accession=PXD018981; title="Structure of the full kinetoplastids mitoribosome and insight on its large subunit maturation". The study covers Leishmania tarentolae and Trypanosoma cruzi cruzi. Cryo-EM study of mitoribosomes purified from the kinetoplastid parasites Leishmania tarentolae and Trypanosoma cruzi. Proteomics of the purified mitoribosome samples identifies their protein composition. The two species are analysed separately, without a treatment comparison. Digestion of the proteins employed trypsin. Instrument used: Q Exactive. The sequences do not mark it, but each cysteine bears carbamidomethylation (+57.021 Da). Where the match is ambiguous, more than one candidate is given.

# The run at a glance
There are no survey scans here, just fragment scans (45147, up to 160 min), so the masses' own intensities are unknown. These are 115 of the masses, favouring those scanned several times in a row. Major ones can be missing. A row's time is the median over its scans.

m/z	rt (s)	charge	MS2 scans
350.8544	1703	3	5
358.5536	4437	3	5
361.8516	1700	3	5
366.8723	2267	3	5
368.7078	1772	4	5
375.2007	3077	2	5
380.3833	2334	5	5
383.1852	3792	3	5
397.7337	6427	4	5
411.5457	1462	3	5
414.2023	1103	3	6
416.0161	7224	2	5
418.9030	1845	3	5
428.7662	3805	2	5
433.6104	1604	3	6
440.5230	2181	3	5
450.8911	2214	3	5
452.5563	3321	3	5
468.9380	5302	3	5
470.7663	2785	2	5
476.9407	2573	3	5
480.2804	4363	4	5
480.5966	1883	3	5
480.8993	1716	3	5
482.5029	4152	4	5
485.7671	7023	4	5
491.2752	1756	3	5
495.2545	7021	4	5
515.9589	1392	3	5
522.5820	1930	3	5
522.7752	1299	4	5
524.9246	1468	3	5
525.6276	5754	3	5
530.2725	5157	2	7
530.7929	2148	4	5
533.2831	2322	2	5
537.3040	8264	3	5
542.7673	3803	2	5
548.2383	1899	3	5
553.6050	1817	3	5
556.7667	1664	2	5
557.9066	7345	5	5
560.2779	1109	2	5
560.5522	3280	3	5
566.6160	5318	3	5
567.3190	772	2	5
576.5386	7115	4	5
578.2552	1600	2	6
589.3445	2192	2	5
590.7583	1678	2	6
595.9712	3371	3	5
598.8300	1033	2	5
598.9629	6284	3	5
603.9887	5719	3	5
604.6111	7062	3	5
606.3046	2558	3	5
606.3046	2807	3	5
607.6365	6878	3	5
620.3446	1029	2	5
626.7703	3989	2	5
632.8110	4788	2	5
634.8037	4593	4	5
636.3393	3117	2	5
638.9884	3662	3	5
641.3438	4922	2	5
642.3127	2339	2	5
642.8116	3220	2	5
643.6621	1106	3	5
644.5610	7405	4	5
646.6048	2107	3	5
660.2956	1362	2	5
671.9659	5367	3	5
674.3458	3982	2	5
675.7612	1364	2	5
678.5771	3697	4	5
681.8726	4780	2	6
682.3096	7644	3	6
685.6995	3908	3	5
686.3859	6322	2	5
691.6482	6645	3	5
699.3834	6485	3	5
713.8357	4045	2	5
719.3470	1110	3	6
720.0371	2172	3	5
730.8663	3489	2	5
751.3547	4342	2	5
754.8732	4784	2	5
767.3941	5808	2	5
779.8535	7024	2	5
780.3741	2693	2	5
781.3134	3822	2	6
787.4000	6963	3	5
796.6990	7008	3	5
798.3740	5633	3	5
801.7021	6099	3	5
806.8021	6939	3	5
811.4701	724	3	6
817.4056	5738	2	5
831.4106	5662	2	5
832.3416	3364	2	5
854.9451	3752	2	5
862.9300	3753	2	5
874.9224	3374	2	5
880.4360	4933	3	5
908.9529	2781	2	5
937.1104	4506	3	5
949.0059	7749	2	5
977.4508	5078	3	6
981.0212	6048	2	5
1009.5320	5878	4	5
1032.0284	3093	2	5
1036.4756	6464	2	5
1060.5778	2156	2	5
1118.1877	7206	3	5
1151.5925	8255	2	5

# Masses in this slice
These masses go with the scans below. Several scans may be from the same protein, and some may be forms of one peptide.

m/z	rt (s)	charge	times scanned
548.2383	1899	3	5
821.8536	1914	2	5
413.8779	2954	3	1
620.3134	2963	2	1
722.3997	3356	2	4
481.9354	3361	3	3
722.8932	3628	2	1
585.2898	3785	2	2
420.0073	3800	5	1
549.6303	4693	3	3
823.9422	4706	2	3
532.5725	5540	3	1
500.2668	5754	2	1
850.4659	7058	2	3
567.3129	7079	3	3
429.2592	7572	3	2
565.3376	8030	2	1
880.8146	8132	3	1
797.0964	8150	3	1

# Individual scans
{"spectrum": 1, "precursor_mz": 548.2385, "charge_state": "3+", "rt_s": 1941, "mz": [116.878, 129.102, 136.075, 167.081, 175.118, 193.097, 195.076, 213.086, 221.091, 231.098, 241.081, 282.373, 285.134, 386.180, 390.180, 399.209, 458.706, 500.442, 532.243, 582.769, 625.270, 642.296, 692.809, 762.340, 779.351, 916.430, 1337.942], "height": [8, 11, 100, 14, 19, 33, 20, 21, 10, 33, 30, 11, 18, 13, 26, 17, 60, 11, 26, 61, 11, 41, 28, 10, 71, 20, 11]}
Assigned peaks:
175.118 → y1 +R
399.209 → y3 +HS
642.296 → y5 +NE
779.351 → y6 +H
390.180 → y6²⁺
458.706 → y7²⁺ +H
532.243 → y8²⁺ +F
582.769 → y9²⁺ +T
692.809 → y11²⁺ +GY
625.270 → y5-NH3
241.081 → b2-H2O
231.098 → a2
193.097 → GY-CO internal
221.091 → GY internal
285.134 → FH internal
386.180 → TFH internal
136.075 → Y immonium
Putative peptide: EEGYTFHHNEHSR
Confidence in the match: 0.99

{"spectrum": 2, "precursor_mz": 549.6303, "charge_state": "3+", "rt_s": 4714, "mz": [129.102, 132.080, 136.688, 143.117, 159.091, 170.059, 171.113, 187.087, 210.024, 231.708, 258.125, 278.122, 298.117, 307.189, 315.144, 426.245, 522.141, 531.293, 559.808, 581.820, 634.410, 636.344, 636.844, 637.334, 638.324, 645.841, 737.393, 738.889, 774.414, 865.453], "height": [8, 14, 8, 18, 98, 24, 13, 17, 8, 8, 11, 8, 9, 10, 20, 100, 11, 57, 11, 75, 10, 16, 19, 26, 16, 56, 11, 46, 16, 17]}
Assigned peaks:
426.245 → y4
638.324 → y6 +PD
865.453 → y8 +AR
531.293 → y10²⁺ +PV
581.820 → y11²⁺ +T
645.841 → y12²⁺ +Q
738.889 → y13²⁺ +W
774.414 → y14²⁺ +A
171.113 → b2 +VA
636.844 → y12-H2O²⁺
637.334 → y12-NH3²⁺
143.117 → a2
258.125 → AW internal
315.144 → WQ internal
636.344 → PVARPD internal
159.091 → W immonium
Putative peptide: VAWQTPVARPDGPPR
Confidence in the match: 0.99

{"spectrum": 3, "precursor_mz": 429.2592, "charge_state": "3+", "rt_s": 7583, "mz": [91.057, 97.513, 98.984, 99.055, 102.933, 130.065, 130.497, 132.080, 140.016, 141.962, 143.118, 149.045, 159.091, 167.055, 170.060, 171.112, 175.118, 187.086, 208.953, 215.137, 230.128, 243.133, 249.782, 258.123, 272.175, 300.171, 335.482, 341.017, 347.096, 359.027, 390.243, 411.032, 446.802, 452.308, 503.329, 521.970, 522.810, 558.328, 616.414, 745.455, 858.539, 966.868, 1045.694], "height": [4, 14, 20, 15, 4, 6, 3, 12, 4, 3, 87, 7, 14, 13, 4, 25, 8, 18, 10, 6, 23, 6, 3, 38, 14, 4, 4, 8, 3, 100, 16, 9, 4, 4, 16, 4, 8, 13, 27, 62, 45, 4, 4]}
Assigned peaks:
175.118 → y1 +R
390.243 → y3 +SK
503.329 → y4 +L
616.414 → y5 +L
745.455 → y6 +E
858.539 → y7 +I
522.810 → y8²⁺ +W
558.328 → y9²⁺ +A
171.112 → b2 +AV
143.118 → a2
215.137 → IE-CO internal
230.128 → AW-CO internal
243.133 → IE internal
258.123 → AW internal
272.175 → WI-CO internal
300.171 → WI internal
159.091 → W immonium
Putative peptide: AVAWIELLSKR
Confidence in the match: 0.99

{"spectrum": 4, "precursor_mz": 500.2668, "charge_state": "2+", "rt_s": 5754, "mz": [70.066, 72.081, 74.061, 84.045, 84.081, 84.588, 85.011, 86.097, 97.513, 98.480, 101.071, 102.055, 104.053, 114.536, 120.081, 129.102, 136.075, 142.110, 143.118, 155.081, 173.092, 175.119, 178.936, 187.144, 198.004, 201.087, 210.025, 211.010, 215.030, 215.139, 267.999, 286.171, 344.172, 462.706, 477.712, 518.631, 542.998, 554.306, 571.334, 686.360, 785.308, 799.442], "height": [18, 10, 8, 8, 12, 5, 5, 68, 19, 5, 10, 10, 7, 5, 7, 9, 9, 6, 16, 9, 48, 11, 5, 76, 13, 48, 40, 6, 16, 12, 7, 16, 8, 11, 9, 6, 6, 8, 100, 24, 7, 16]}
Assigned peaks:
175.119 → y1 +R
571.334 → y4 +PIW
286.171 → y4²⁺
686.360 → y5 +D
799.442 → y6 +I
201.087 → b2 +AE
344.172 → y2-NH3
554.306 → y4-NH3
173.092 → a2
70.066 → P immonium
84.045 → E-H2O immonium
86.097 → L/I immonium
102.055 → E immonium
Putative peptide: AEIDPIWR
Confidence in the match: 0.75

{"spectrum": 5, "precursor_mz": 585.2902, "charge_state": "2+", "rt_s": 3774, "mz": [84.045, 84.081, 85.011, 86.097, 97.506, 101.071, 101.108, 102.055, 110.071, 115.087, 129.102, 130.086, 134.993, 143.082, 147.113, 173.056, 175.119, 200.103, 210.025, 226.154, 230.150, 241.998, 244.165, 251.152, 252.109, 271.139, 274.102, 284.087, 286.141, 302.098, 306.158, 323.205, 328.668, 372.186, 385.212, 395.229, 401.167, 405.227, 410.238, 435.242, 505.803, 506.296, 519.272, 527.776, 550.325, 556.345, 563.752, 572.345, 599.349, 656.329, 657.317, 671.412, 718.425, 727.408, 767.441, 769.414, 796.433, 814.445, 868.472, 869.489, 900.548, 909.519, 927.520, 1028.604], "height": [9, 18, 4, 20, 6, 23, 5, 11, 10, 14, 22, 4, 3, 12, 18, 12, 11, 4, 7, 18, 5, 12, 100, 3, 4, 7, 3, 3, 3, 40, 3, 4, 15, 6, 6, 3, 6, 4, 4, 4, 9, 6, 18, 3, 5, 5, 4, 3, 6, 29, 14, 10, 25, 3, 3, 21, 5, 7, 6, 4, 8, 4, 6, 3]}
Assigned peaks:
175.119 → y1 +R
306.158 → y2 +M
405.227 → y3 +V
519.272 → y4 +N
656.329 → y5 +H
328.668 → y5²⁺
769.414 → y6 +L
385.212 → y6²⁺
527.776 → y9²⁺ +GEV
173.056 → b2 +DG
302.098 → b3 +E
401.167 → b4 +V
284.087 → b3-H2O
274.102 → a3
286.141 → GEV internal
84.045 → E-H2O immonium
86.097 → L/I immonium
102.055 → E immonium
110.071 → H immonium
Putative peptide: DGEVLHNVMR
Confidence in the match: 0.99

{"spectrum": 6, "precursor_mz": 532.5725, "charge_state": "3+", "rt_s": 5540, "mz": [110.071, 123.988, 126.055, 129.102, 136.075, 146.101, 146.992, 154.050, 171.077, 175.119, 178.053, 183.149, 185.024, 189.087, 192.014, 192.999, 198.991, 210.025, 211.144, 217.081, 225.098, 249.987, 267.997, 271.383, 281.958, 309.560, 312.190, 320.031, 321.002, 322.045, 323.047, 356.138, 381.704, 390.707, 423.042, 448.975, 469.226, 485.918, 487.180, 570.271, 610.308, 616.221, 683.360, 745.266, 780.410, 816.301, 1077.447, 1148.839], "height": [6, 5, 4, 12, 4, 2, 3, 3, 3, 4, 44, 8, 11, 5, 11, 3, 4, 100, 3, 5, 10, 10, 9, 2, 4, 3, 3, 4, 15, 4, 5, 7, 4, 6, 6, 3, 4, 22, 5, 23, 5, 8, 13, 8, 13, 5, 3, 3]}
Assigned peaks:
175.119 → y1 +R
469.226 → y3 +YM
570.271 → y4 +T
683.360 → y5 +L
780.410 → y6 +P
390.707 → y6²⁺
225.098 → b2 +SH
356.138 → b3 +M
487.180 → b4 +M
616.221 → b5 +E
745.266 → b6 +E
816.301 → b7 +A
381.704 → y6-H2O²⁺
312.190 → PLT internal
110.071 → H immonium
136.075 → Y immonium
Putative peptide: SHMMEEAPLTYMR
Confidence in the match: 0.99

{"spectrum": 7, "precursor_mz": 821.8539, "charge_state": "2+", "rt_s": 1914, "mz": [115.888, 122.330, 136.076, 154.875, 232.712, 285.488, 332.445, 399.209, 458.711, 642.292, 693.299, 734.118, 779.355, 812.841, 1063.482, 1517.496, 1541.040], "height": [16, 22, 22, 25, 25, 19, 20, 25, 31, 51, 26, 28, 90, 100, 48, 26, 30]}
The same neutral mass as scan 1, at another charge and at about the same time. Shared peaks include that scan's y3, y5, y6 and y7²⁺.
Assigned peaks:
399.209 → y3 +HSR
642.292 → y5 +NE
779.355 → y6 +H
458.711 → y7²⁺ +H
1063.482 → y8 +F
812.841 → parent-H2O²⁺
136.076 → Y immonium
Putative peptide: EEGYTFHHNEHSR
Confidence in the match: 0.90

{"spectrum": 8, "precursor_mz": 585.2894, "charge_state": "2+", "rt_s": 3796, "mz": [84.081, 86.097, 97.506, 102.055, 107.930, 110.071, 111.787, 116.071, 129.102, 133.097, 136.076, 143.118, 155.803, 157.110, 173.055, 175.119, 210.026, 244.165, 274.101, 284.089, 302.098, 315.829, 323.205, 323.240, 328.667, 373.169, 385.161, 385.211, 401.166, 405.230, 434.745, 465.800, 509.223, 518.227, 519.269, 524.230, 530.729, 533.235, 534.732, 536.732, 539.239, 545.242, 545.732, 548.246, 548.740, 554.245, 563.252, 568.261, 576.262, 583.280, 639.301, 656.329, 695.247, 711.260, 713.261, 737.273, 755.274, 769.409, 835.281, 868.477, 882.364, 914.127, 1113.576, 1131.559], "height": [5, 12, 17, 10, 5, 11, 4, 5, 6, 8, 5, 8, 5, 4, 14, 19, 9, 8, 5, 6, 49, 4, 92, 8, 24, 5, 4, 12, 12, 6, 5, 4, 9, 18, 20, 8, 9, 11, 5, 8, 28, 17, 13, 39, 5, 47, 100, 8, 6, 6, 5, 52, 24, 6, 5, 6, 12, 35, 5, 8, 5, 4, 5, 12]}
The same precursor as scan 5 and at about the same time. Shared peaks include that scan's b4, y1, y3, y4, y5, y5²⁺, y6 and y6²⁺.
Assigned peaks:
175.119 → y1 +R
405.230 → y3 +VM
519.269 → y4 +N
656.329 → y5 +H
328.667 → y5²⁺
769.409 → y6 +L
385.211 → y6²⁺
868.477 → y7 +V
434.745 → y7²⁺
173.055 → b2 +DG
302.098 → b3 +E
401.166 → b4 +V
157.110 → y1-H2O
639.301 → y5-NH3
284.089 → b3-H2O
274.101 → a3
373.169 → a4
86.097 → L/I immonium
102.055 → E immonium
110.071 → H immonium
Putative peptide: DGEVLHNVMR
Confidence in the match: 0.99

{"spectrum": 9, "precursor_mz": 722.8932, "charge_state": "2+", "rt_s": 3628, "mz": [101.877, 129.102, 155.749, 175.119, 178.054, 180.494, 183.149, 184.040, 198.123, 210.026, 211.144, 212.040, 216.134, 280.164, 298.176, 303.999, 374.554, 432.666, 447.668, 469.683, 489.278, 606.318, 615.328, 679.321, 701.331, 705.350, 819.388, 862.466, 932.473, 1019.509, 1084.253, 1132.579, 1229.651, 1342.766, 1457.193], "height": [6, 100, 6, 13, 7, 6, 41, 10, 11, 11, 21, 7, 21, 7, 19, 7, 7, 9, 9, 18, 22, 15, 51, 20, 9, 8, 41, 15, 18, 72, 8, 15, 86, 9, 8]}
Assigned peaks:
175.119 → y1 +R
489.278 → y4 +SNL
705.350 → y6 +TN(deam)
819.388 → y7 +N
932.473 → y8 +L
1019.509 → y9 +S
1229.651 → y11 +PL
615.328 → y11²⁺
216.134 → b2 +SK
606.318 → y11-H2O²⁺
198.123 → b2-H2O
183.149 → PL-CO internal
211.144 → PL internal
280.164 → PLS-H2O internal
298.176 → PLS internal
Putative peptide: SKPLSLNTN(deam)SNLR
Confidence in the match: 0.95

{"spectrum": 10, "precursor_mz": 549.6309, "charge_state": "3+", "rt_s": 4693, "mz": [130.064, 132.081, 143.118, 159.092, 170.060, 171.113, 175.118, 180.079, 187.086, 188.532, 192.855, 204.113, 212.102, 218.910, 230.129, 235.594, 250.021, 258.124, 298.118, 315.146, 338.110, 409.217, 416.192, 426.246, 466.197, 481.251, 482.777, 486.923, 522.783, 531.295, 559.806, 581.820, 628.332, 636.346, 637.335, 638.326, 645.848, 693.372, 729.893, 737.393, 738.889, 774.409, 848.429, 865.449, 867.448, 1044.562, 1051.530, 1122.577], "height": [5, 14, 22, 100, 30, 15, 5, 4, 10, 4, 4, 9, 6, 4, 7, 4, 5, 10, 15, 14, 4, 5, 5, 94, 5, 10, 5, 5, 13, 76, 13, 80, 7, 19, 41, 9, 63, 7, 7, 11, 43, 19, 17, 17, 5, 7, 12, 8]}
The same precursor as scan 2 and at about the same time. Recurring here: that scan's b2, y4, y6, y10²⁺, y11²⁺, y12²⁺, y13²⁺ and y14²⁺.
Assigned peaks:
175.118 → y1 +R
426.246 → y4 +GPP
638.326 → y6 +PD
531.295 → y10²⁺
581.820 → y11²⁺ +T
645.848 → y12²⁺ +Q
738.889 → y13²⁺ +W
774.409 → y14²⁺ +A
171.113 → b2 +VA
409.217 → y4-NH3
848.429 → y8-NH3
1044.562 → y10-NH3
522.783 → y10-NH3²⁺
637.335 → y12-NH3²⁺
729.893 → y13-H2O²⁺
143.118 → a2
230.129 → AW-CO internal
258.124 → AW internal
315.146 → WQ internal
416.192 → WQT internal
636.346 → PVARPD internal
159.092 → W immonium
Putative peptide: VAWQTPVARPDGPPR
Confidence in the match: 0.99

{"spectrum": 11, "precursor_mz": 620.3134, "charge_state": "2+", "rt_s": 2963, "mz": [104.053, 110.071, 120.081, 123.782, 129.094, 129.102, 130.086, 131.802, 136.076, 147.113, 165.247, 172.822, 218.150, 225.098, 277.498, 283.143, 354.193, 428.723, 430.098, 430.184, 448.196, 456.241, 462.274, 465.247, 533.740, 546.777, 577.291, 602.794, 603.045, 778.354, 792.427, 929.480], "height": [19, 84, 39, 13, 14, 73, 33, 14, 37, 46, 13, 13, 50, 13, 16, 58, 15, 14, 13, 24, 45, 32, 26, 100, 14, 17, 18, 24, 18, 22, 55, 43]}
Assigned peaks:
147.113 → y1 +K
218.150 → y2 +A
462.274 → y4 +LM
792.427 → y7 +SKD
929.480 → y8 +H
465.247 → y8²⁺
546.777 → y9²⁺ +Y
448.196 → b3 +FYH
778.354 → b6 +SKD
129.102 → y1-H2O
130.086 → y1-NH3
456.241 → y8-H2O²⁺
430.184 → b3-H2O
283.143 → a2
225.098 → HS internal
104.053 → M immonium
110.071 → H immonium
120.081 → F immonium
136.076 → Y immonium
Putative peptide: FYHSKDLMAK
Confidence in the match: 0.99

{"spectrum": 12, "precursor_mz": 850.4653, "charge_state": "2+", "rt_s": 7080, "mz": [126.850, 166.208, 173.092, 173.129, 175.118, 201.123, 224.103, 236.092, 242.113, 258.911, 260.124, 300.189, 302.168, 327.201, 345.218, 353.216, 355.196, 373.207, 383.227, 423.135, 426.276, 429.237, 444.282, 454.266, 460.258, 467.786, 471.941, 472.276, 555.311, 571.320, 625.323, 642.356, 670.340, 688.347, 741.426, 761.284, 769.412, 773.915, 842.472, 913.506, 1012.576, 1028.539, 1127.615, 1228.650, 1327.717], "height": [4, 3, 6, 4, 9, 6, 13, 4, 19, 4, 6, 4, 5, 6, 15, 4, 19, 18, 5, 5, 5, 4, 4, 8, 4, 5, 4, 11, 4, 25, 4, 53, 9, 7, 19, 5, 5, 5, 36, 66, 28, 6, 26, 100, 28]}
Assigned peaks:
175.118 → y1 +R
571.320 → y5
642.356 → y6 +A
741.426 → y7 +V
842.472 → y8 +T
913.506 → y9 +A
1012.576 → y10 +V
1228.650 → y12 +TD
1327.717 → y13 +V
173.092 → b2 +AT
260.124 → b3 +S
373.207 → b4 +L
472.276 → b5 +V
688.347 → b7 +TD
625.323 → y6-NH3
242.113 → b3-H2O
355.196 → b4-H2O
454.266 → b5-H2O
555.311 → b6-H2O
670.340 → b7-H2O
769.412 → b8-H2O
444.282 → a5
173.129 → SL-CO internal
201.123 → SL internal
300.189 → SLV internal
302.168 → TSL internal
429.237 → LVTD internal
Putative peptide: ATSLVTDVATVAPEVAR
Confidence in the match: 0.99

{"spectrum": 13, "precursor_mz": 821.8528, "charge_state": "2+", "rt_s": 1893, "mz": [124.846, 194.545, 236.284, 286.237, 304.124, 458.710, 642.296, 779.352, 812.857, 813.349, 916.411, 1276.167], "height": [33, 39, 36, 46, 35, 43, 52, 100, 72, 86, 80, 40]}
Same precursor as scan 7 and at about the same time. Shared peaks include scan 7's y5, y6 and y7²⁺.
Assigned peaks:
642.296 → y5
779.352 → y6 +H
916.411 → y7 +H
458.710 → y7²⁺
812.857 → parent-H2O²⁺
813.349 → parent-NH3²⁺
Putative peptide: EEGYTFHHNEHSR
Confidence in the match: 0.90

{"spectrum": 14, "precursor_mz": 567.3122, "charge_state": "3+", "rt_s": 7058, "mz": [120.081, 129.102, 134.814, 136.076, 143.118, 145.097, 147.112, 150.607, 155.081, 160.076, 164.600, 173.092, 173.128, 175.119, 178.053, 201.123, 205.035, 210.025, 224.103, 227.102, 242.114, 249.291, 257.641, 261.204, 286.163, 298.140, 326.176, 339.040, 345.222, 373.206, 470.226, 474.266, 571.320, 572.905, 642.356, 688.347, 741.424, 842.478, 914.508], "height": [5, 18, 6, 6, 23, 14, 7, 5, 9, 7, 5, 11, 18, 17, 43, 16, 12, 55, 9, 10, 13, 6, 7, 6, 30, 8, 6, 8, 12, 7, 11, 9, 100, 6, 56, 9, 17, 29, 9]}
The same neutral mass as scan 12, in a different charge state and at about the same time. Shared peaks include that scan's b2, b4, b7, y1, y5, y6, y7 and y8.
Assigned peaks:
175.119 → y1 +R
345.222 → y3 +VA
474.266 → y4 +E
571.320 → y5 +P
286.163 → y5²⁺
642.356 → y6 +A
741.424 → y7 +V
842.478 → y8 +T
173.092 → b2 +AT
373.206 → b4 +SL
688.347 → b7 +VTD
164.600 → y3-NH3²⁺
155.081 → b2-H2O
242.114 → b3-H2O
145.097 → a2
173.128 → SL-CO internal
201.123 → SL internal
227.102 → PE internal
298.140 → APE internal
Putative peptide: ATSLVTDVATVAPEVAR
Confidence in the match: 0.99

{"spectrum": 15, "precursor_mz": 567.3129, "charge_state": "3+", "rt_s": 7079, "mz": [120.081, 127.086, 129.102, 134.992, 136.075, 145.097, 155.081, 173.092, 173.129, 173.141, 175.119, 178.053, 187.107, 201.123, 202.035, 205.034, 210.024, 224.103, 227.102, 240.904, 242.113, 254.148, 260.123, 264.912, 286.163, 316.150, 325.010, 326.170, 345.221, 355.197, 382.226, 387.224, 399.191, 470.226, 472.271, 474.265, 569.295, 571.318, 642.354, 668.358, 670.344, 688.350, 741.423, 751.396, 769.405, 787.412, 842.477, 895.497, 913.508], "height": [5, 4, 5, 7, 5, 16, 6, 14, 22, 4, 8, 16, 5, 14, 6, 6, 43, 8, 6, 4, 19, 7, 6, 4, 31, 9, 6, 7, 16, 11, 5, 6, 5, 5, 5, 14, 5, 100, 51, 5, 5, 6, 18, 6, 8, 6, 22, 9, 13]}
The same neutral mass as scan 12, in a different charge state and at about the same time. Shared peaks include scan 12's b5, b7, y1, y5, y6, y7, y8 and y9.
Assigned peaks:
175.119 → y1 +R
345.221 → y3 +VA
474.265 → y4 +E
571.318 → y5 +P
286.163 → y5²⁺
642.354 → y6 +A
741.423 → y7 +V
842.477 → y8 +T
913.508 → y9 +A
173.092 → b2 +AT
260.123 → b3 +S
472.271 → b5 +LV
688.350 → b7 +TD
787.412 → b8 +V
895.497 → y9-H2O
155.081 → b2-H2O
242.113 → b3-H2O
355.197 → b4-H2O
670.344 → b7-H2O
769.405 → b8-H2O
145.097 → a2
173.129 → SL-CO internal
201.123 → SL internal
227.102 → PE internal
316.150 → VTD internal
326.170 → PEV internal
Putative peptide: ATSLVTDVATVAPEVAR
Confidence in the match: 0.99

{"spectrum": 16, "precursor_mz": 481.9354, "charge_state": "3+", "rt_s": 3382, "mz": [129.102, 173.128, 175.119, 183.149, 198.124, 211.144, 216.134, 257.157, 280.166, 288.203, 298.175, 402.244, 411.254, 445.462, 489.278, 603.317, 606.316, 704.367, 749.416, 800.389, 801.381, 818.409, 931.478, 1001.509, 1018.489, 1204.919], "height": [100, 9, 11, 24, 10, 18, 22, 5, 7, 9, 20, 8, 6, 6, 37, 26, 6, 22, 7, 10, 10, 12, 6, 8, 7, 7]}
Compared with scan 9, this peptide measures about 0.99 Da lighter. Recurring here: that scan's b2, y1 and y4. Moved by the same mass: that scan's y6 to 704.367, y7 to 818.409.
Assigned peaks:
175.119 → y1 +R
288.203 → y2 +L
402.244 → y3 +N
489.278 → y4 +S
603.317 → y5 +N
704.367 → y6 +T
818.409 → y7 +N
216.134 → b2 +SK
257.157 → b5²⁺ +PLS
800.389 → y7-H2O
801.381 → y7-NH3
1001.509 → y9-NH3
606.316 → y11-NH3²⁺
198.124 → b2-H2O
183.149 → PL-CO internal
211.144 → PL internal
280.166 → PLS-H2O internal
298.175 → PLS internal
Putative peptide: SKPLSLNTNSNLR
Confidence in the match: 0.98

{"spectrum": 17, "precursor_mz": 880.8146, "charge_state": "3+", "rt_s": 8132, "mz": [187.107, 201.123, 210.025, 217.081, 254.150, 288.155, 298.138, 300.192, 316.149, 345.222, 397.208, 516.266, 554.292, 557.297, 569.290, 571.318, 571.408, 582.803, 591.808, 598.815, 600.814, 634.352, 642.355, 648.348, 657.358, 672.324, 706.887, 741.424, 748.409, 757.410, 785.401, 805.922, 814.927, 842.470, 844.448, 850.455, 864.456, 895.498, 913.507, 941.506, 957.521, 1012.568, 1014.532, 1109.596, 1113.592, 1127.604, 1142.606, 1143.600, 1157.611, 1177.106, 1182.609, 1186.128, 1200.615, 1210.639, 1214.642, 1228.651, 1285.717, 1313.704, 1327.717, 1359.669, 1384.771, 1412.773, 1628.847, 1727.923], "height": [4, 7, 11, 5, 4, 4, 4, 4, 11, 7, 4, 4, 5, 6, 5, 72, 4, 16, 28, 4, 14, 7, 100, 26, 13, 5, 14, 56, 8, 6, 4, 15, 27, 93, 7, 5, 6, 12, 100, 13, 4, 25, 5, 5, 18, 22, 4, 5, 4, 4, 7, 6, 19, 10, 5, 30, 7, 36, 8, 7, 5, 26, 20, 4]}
Against scan 15, this peptide measures about 940.51 Da heavier. Shared peaks include that scan's y3, y5, y6, y7, y8 and y9. Moved by the same mass: scan 15's b2 to 1113.592 (b11 here), b3 to 1200.615 (b12 here), b5 to 1412.773 (b14 here), b7 to 1628.847 (b16 here), b8 to 1727.923 (b17 here).
Assigned peaks:
345.222 → y3 +VAR
571.318 → y5 +PE
642.355 → y6 +A
741.424 → y7 +V
842.470 → y8 +T
913.507 → y9 +A
1012.568 → y10 +V
1127.604 → y11 +D
1228.651 → y12 +T
1327.717 → y13 +V
850.455 → y17²⁺
1142.606 → y22²⁺
1186.128 → y23²⁺ +S
672.324 → b7
785.401 → b8 +L
941.506 → b9 +R
1113.592 → b11 +AT
557.297 → b11²⁺
1200.615 → b12 +S
600.814 → b12²⁺
1313.704 → b13 +L
657.358 → b13²⁺
1412.773 → b14 +V
706.887 → b14²⁺
757.410 → b15²⁺ +T
1628.847 → b16 +D
814.927 → b16²⁺
1727.923 → b17 +V
864.456 → b17²⁺
554.292 → y5-NH3
895.498 → y9-H2O
1109.596 → y11-H2O
1210.639 → y12-H2O
1177.106 → y23-H2O²⁺
1182.609 → b12-H2O
591.808 → b12-H2O²⁺
648.348 → b13-H2O²⁺
748.409 → b15-H2O²⁺
805.922 → b16-H2O²⁺
1384.771 → a14
201.123 → LS internal
217.081 → TD internal
298.138 → APE internal
300.192 → SLV internal
316.149 → LSD internal
397.208 → VAPE internal
Putative peptide: VGLSDEALRATSLVTDVATVAPEVAR
Confidence in the match: 0.99

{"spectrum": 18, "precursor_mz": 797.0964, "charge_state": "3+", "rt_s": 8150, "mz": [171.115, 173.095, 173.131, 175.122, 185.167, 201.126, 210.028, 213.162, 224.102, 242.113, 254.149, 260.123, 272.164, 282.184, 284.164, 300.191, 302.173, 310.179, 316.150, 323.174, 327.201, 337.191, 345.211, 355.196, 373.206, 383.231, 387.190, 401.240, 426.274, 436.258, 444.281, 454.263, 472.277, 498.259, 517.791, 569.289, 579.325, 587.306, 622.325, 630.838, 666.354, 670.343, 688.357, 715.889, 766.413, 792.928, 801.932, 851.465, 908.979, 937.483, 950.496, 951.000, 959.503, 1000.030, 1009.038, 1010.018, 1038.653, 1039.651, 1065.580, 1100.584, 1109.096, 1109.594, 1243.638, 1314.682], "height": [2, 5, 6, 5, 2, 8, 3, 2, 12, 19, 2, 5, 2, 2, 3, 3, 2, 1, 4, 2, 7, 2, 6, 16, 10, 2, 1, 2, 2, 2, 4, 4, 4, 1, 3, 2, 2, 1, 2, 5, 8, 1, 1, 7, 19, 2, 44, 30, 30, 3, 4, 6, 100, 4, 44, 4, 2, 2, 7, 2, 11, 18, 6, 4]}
Relative to scan 15, this peptide measures about 689.35 Da heavier. Recurring here: that scan's b2, b3, b5, b7 and y1. Moved by the same mass, divided by the ion's charge: that scan's y5²⁺ to 630.838 (y10²⁺ here).
Assigned peaks:
175.122 → y1 +R
579.325 → y4 +LYQ
517.791 → y8²⁺
630.838 → y10²⁺ +PE
666.354 → y11²⁺ +A
715.889 → y12²⁺ +V
766.413 → y13²⁺ +T
801.932 → y14²⁺ +A
851.465 → y15²⁺ +V
908.979 → y16²⁺ +D
1009.038 → y18²⁺ +VT
1065.580 → y19²⁺ +L
1109.096 → y20²⁺ +S
173.095 → b2 +AT
260.123 → b3 +S
373.206 → b4 +L
472.277 → b5 +V
688.357 → b7 +TD
959.503 → b10 +VAT
1243.638 → y10-NH3
622.325 → y10-NH3²⁺
1314.682 → y11-NH3
792.928 → y14-H2O²⁺
950.496 → y17-H2O²⁺
1000.030 → y18-H2O²⁺
1100.584 → y20-NH3²⁺
242.113 → b3-H2O
355.196 → b4-H2O
454.263 → b5-H2O
670.343 → b7-H2O
345.211 → a4
444.281 → a5
300.191 → SLV internal
302.173 → TSL internal
316.150 → VTD internal
401.240 → TSLV internal
951.000 → y17-H2O²⁺ iso1
1109.594 → y20²⁺ iso1
Putative peptide: ATSLVTDVATVAPEVARELYQR
Confidence in the match: 0.99

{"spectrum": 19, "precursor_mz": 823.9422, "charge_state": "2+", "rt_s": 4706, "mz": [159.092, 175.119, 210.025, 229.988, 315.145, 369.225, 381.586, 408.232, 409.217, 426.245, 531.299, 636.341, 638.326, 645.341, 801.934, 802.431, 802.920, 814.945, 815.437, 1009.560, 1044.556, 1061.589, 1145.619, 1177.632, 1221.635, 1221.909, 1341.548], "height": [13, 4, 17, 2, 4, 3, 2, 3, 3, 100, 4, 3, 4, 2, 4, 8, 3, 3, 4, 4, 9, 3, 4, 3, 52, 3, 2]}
Same neutral mass as scan 2, at another charge and at about the same time. Shared peaks include scan 2's y4, y6 and y10²⁺.
Assigned peaks:
175.119 → y1 +R
369.225 → y3 +PP
426.245 → y4 +G
638.326 → y6 +PD
1061.589 → y10
531.299 → y10²⁺
1009.560 → b9
1221.635 → b11 +PD
409.217 → y4-NH3
1044.556 → y10-NH3
1145.619 → y11-NH3
814.945 → parent-H2O²⁺
815.437 → parent-NH3²⁺
315.145 → WQ internal
159.092 → W immonium
Putative peptide: VAWQTPVARPDGPPR
Confidence in the match: 0.90

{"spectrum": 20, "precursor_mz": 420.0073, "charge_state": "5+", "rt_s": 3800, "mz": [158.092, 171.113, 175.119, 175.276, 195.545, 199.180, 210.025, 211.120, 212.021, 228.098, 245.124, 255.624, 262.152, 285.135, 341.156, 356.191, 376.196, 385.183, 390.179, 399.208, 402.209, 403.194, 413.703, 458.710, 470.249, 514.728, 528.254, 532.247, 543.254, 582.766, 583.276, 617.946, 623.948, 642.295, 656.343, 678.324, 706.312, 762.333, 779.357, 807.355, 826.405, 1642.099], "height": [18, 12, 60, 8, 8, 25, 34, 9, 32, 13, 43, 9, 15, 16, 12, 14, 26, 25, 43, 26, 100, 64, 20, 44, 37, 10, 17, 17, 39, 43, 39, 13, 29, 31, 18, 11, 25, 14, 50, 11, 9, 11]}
Compared with scan 1, the neutral mass is about 453.31 Da heavier. Shared peaks include that scan's y1, y3, y5, y6, y6²⁺, y7²⁺, y8²⁺ and y9²⁺.
Assigned peaks:
175.119 → y1 +R
262.152 → y2 +S
399.208 → y3 +H
528.254 → y4 +E
642.295 → y5 +N
779.357 → y6 +H
390.179 → y6²⁺
458.710 → y7²⁺ +H
532.247 → y8²⁺ +F
582.766 → y9²⁺ +T
623.948 → y15³⁺
158.092 → y1-NH3
245.124 → y2-NH3
255.624 → y4-H2O²⁺
762.333 → y6-NH3
199.180 → a2
285.135 → FH internal
Putative peptide: LLAREEGYTFHHNEHSR
Confidence in the match: 0.99

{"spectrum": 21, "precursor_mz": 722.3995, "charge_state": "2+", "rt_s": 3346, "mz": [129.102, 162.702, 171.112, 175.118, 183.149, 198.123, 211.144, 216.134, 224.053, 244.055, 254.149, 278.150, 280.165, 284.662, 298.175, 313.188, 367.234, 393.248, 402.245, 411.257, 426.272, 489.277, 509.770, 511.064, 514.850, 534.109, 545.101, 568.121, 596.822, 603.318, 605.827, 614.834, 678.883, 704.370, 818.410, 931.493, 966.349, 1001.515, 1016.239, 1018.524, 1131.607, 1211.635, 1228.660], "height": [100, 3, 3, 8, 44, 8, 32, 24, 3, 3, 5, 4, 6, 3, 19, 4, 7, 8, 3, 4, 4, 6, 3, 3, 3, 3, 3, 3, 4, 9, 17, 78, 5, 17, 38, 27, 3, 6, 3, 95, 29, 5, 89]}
The same neutral mass as scan 16, in a different charge state. Recurring here: scan 16's b2, y1, y3, y4, y5, y6 and y7.
Assigned peaks:
175.118 → y1 +R
402.245 → y3 +NL
489.277 → y4 +S
603.318 → y5 +N
704.370 → y6 +T
818.410 → y7 +N
931.493 → y8 +L
1018.524 → y9 +S
509.770 → y9²⁺
1131.607 → y10 +L
1228.660 → y11 +P
614.834 → y11²⁺
678.883 → y12²⁺ +K
216.134 → b2 +SK
313.188 → b3 +P
426.272 → b4 +L
1211.635 → y11-NH3
605.827 → y11-H2O²⁺
198.123 → b2-H2O
183.149 → PL-CO internal
211.144 → PL internal
280.165 → PLS-H2O internal
298.175 → PLS internal
411.257 → PLSL internal
Putative peptide: SKPLSLNTNSNLR
Confidence in the match: 0.99

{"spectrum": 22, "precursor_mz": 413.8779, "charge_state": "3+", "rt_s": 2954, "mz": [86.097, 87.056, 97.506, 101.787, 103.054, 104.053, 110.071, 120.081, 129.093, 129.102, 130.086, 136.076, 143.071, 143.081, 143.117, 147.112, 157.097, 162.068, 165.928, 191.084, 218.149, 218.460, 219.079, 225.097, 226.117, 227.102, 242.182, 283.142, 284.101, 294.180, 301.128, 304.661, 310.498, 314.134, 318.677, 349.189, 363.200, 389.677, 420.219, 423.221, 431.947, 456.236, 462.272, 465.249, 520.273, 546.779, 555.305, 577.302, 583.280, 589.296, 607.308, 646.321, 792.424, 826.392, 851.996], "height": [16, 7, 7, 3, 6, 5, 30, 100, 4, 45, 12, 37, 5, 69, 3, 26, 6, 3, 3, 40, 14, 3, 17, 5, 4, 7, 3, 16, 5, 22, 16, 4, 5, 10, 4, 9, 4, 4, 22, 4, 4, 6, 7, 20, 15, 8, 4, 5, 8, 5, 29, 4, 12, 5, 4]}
The same neutral mass as scan 11, at another charge and at about the same time. Shared peaks include that scan's y1, y2, y4, y7, y8²⁺ and y9²⁺.
Assigned peaks:
147.112 → y1 +K
218.149 → y2 +A
349.189 → y3 +M
462.272 → y4 +L
577.302 → y5 +D
792.424 → y7 +SK
465.249 → y8²⁺ +H
310.498 → y8³⁺
546.779 → y9²⁺ +Y
389.677 → b6²⁺
129.102 → y1-H2O
130.086 → y1-NH3
456.236 → y8-H2O²⁺
283.142 → a2
225.097 → HS internal
301.128 → YH internal
86.097 → L/I immonium
104.053 → M immonium
110.071 → H immonium
120.081 → F immonium
136.076 → Y immonium
Putative peptide: FYHSKDLMAK
Confidence in the match: 0.99

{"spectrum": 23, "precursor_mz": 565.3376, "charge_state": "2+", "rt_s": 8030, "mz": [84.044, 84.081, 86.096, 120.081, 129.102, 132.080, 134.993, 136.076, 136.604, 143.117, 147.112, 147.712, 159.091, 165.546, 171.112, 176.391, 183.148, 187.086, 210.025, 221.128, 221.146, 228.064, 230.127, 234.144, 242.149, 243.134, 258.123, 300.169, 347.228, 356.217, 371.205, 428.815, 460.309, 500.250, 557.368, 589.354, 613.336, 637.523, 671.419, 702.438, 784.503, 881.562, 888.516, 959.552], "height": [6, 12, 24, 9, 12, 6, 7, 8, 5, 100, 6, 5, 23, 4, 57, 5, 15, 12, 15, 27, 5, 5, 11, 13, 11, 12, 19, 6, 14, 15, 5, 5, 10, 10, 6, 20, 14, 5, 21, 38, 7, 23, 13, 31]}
Against scan 3, this peptide measures about 156.10 Da lighter. Recurring here: scan 3's b2. Moved by the same mass: scan 3's y3 to 234.144 (y2 here), y4 to 347.228 (y3 here), y5 to 460.309 (y4 here), y6 to 589.354 (y5 here), y7 to 702.438 (y6 here).
Assigned peaks:
147.112 → y1 +K
234.144 → y2 +S
347.228 → y3 +L
460.309 → y4 +L
589.354 → y5 +E
702.438 → y6 +I
888.516 → y7 +W
959.552 → y8 +A
171.112 → b2 +AV
242.149 → b3 +A
129.102 → y1-H2O
143.117 → a2
230.127 → AW-CO internal
243.134 → IE internal
258.123 → AW internal
300.169 → WI internal
356.217 → IEL internal
371.205 → AWI internal
500.250 → AWIE internal
84.044 → E-H2O immonium
84.081 → K-NH3 immonium
86.096 → L/I immonium
159.091 → W immonium
Putative peptide: AVAWIELLSK
Confidence in the match: 0.99

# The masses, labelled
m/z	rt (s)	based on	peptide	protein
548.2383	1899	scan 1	EEGYTFHHNEHSR	Uncharacterized protein (A0A7J6Y819)
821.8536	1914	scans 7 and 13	EEGYTFHHNEHSR	Uncharacterized protein (A0A7J6Y819)
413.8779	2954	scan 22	FYHSKDLMAK	Uncharacterized protein (A0A7J6Y819)
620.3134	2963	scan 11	FYHSKDLMAK	Uncharacterized protein (A0A7J6Y819)
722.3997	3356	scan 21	SKPLSLNTNSNLR	Uncharacterized protein (A0A7J6Y819)
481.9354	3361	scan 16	SKPLSLNTNSNLR	Uncharacterized protein (A0A7J6Y819)
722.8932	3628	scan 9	SKPLSLNTN(deam)SNLR	Uncharacterized protein (A0A7J6Y819)
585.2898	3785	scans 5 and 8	DGEVLHNVMR	Uncharacterized protein (A0A7J6Y819)
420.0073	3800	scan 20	LLAREEGYTFHHNEHSR	Uncharacterized protein (A0A7J6Y819)
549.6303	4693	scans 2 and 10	VAWQTPVARPDGPPR	Uncharacterized protein (A0A7J6Y819)
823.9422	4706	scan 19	VAWQTPVARPDGPPR	Uncharacterized protein (A0A7J6Y819)
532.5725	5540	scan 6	SHMMEEAPLTYMR	Uncharacterized protein (A0A7J6Y819)
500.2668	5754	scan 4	AEIDPIWR (uncertain)	Uncharacterized protein (A0A7J6Y819), if the peptide is right
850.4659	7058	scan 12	ATSLVTDVATVAPEVAR	Uncharacterized protein (A0A7J6Y819)
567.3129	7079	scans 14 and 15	ATSLVTDVATVAPEVAR	Uncharacterized protein (A0A7J6Y819)
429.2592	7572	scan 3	AVAWIELLSKR	Uncharacterized protein (A0A7J6Y819)
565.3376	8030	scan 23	AVAWIELLSK	Uncharacterized protein (A0A7J6Y819)
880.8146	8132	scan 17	VGLSDEALRATSLVTDVATVAPEVAR	Uncharacterized protein (A0A7J6Y819)
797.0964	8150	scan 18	ATSLVTDVATVAPEVARELYQR	Uncharacterized protein (A0A7J6Y819)

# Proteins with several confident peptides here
- Scans 1, 2, 3, 5, 6, 7, 8, 9, 10, 11, 12, 13, 14, 15, 16, 17, 18, 19, 20, 21, 22 and 23: 12 peptides of Uncharacterized protein (ECC02_004773, A0A7J6Y819, Trypanosoma cruzi). These scans cover residues 266-275, 367-397, 464-473, 482-505 and 507-551 of its 678 residues. Scan 4 may belong here too.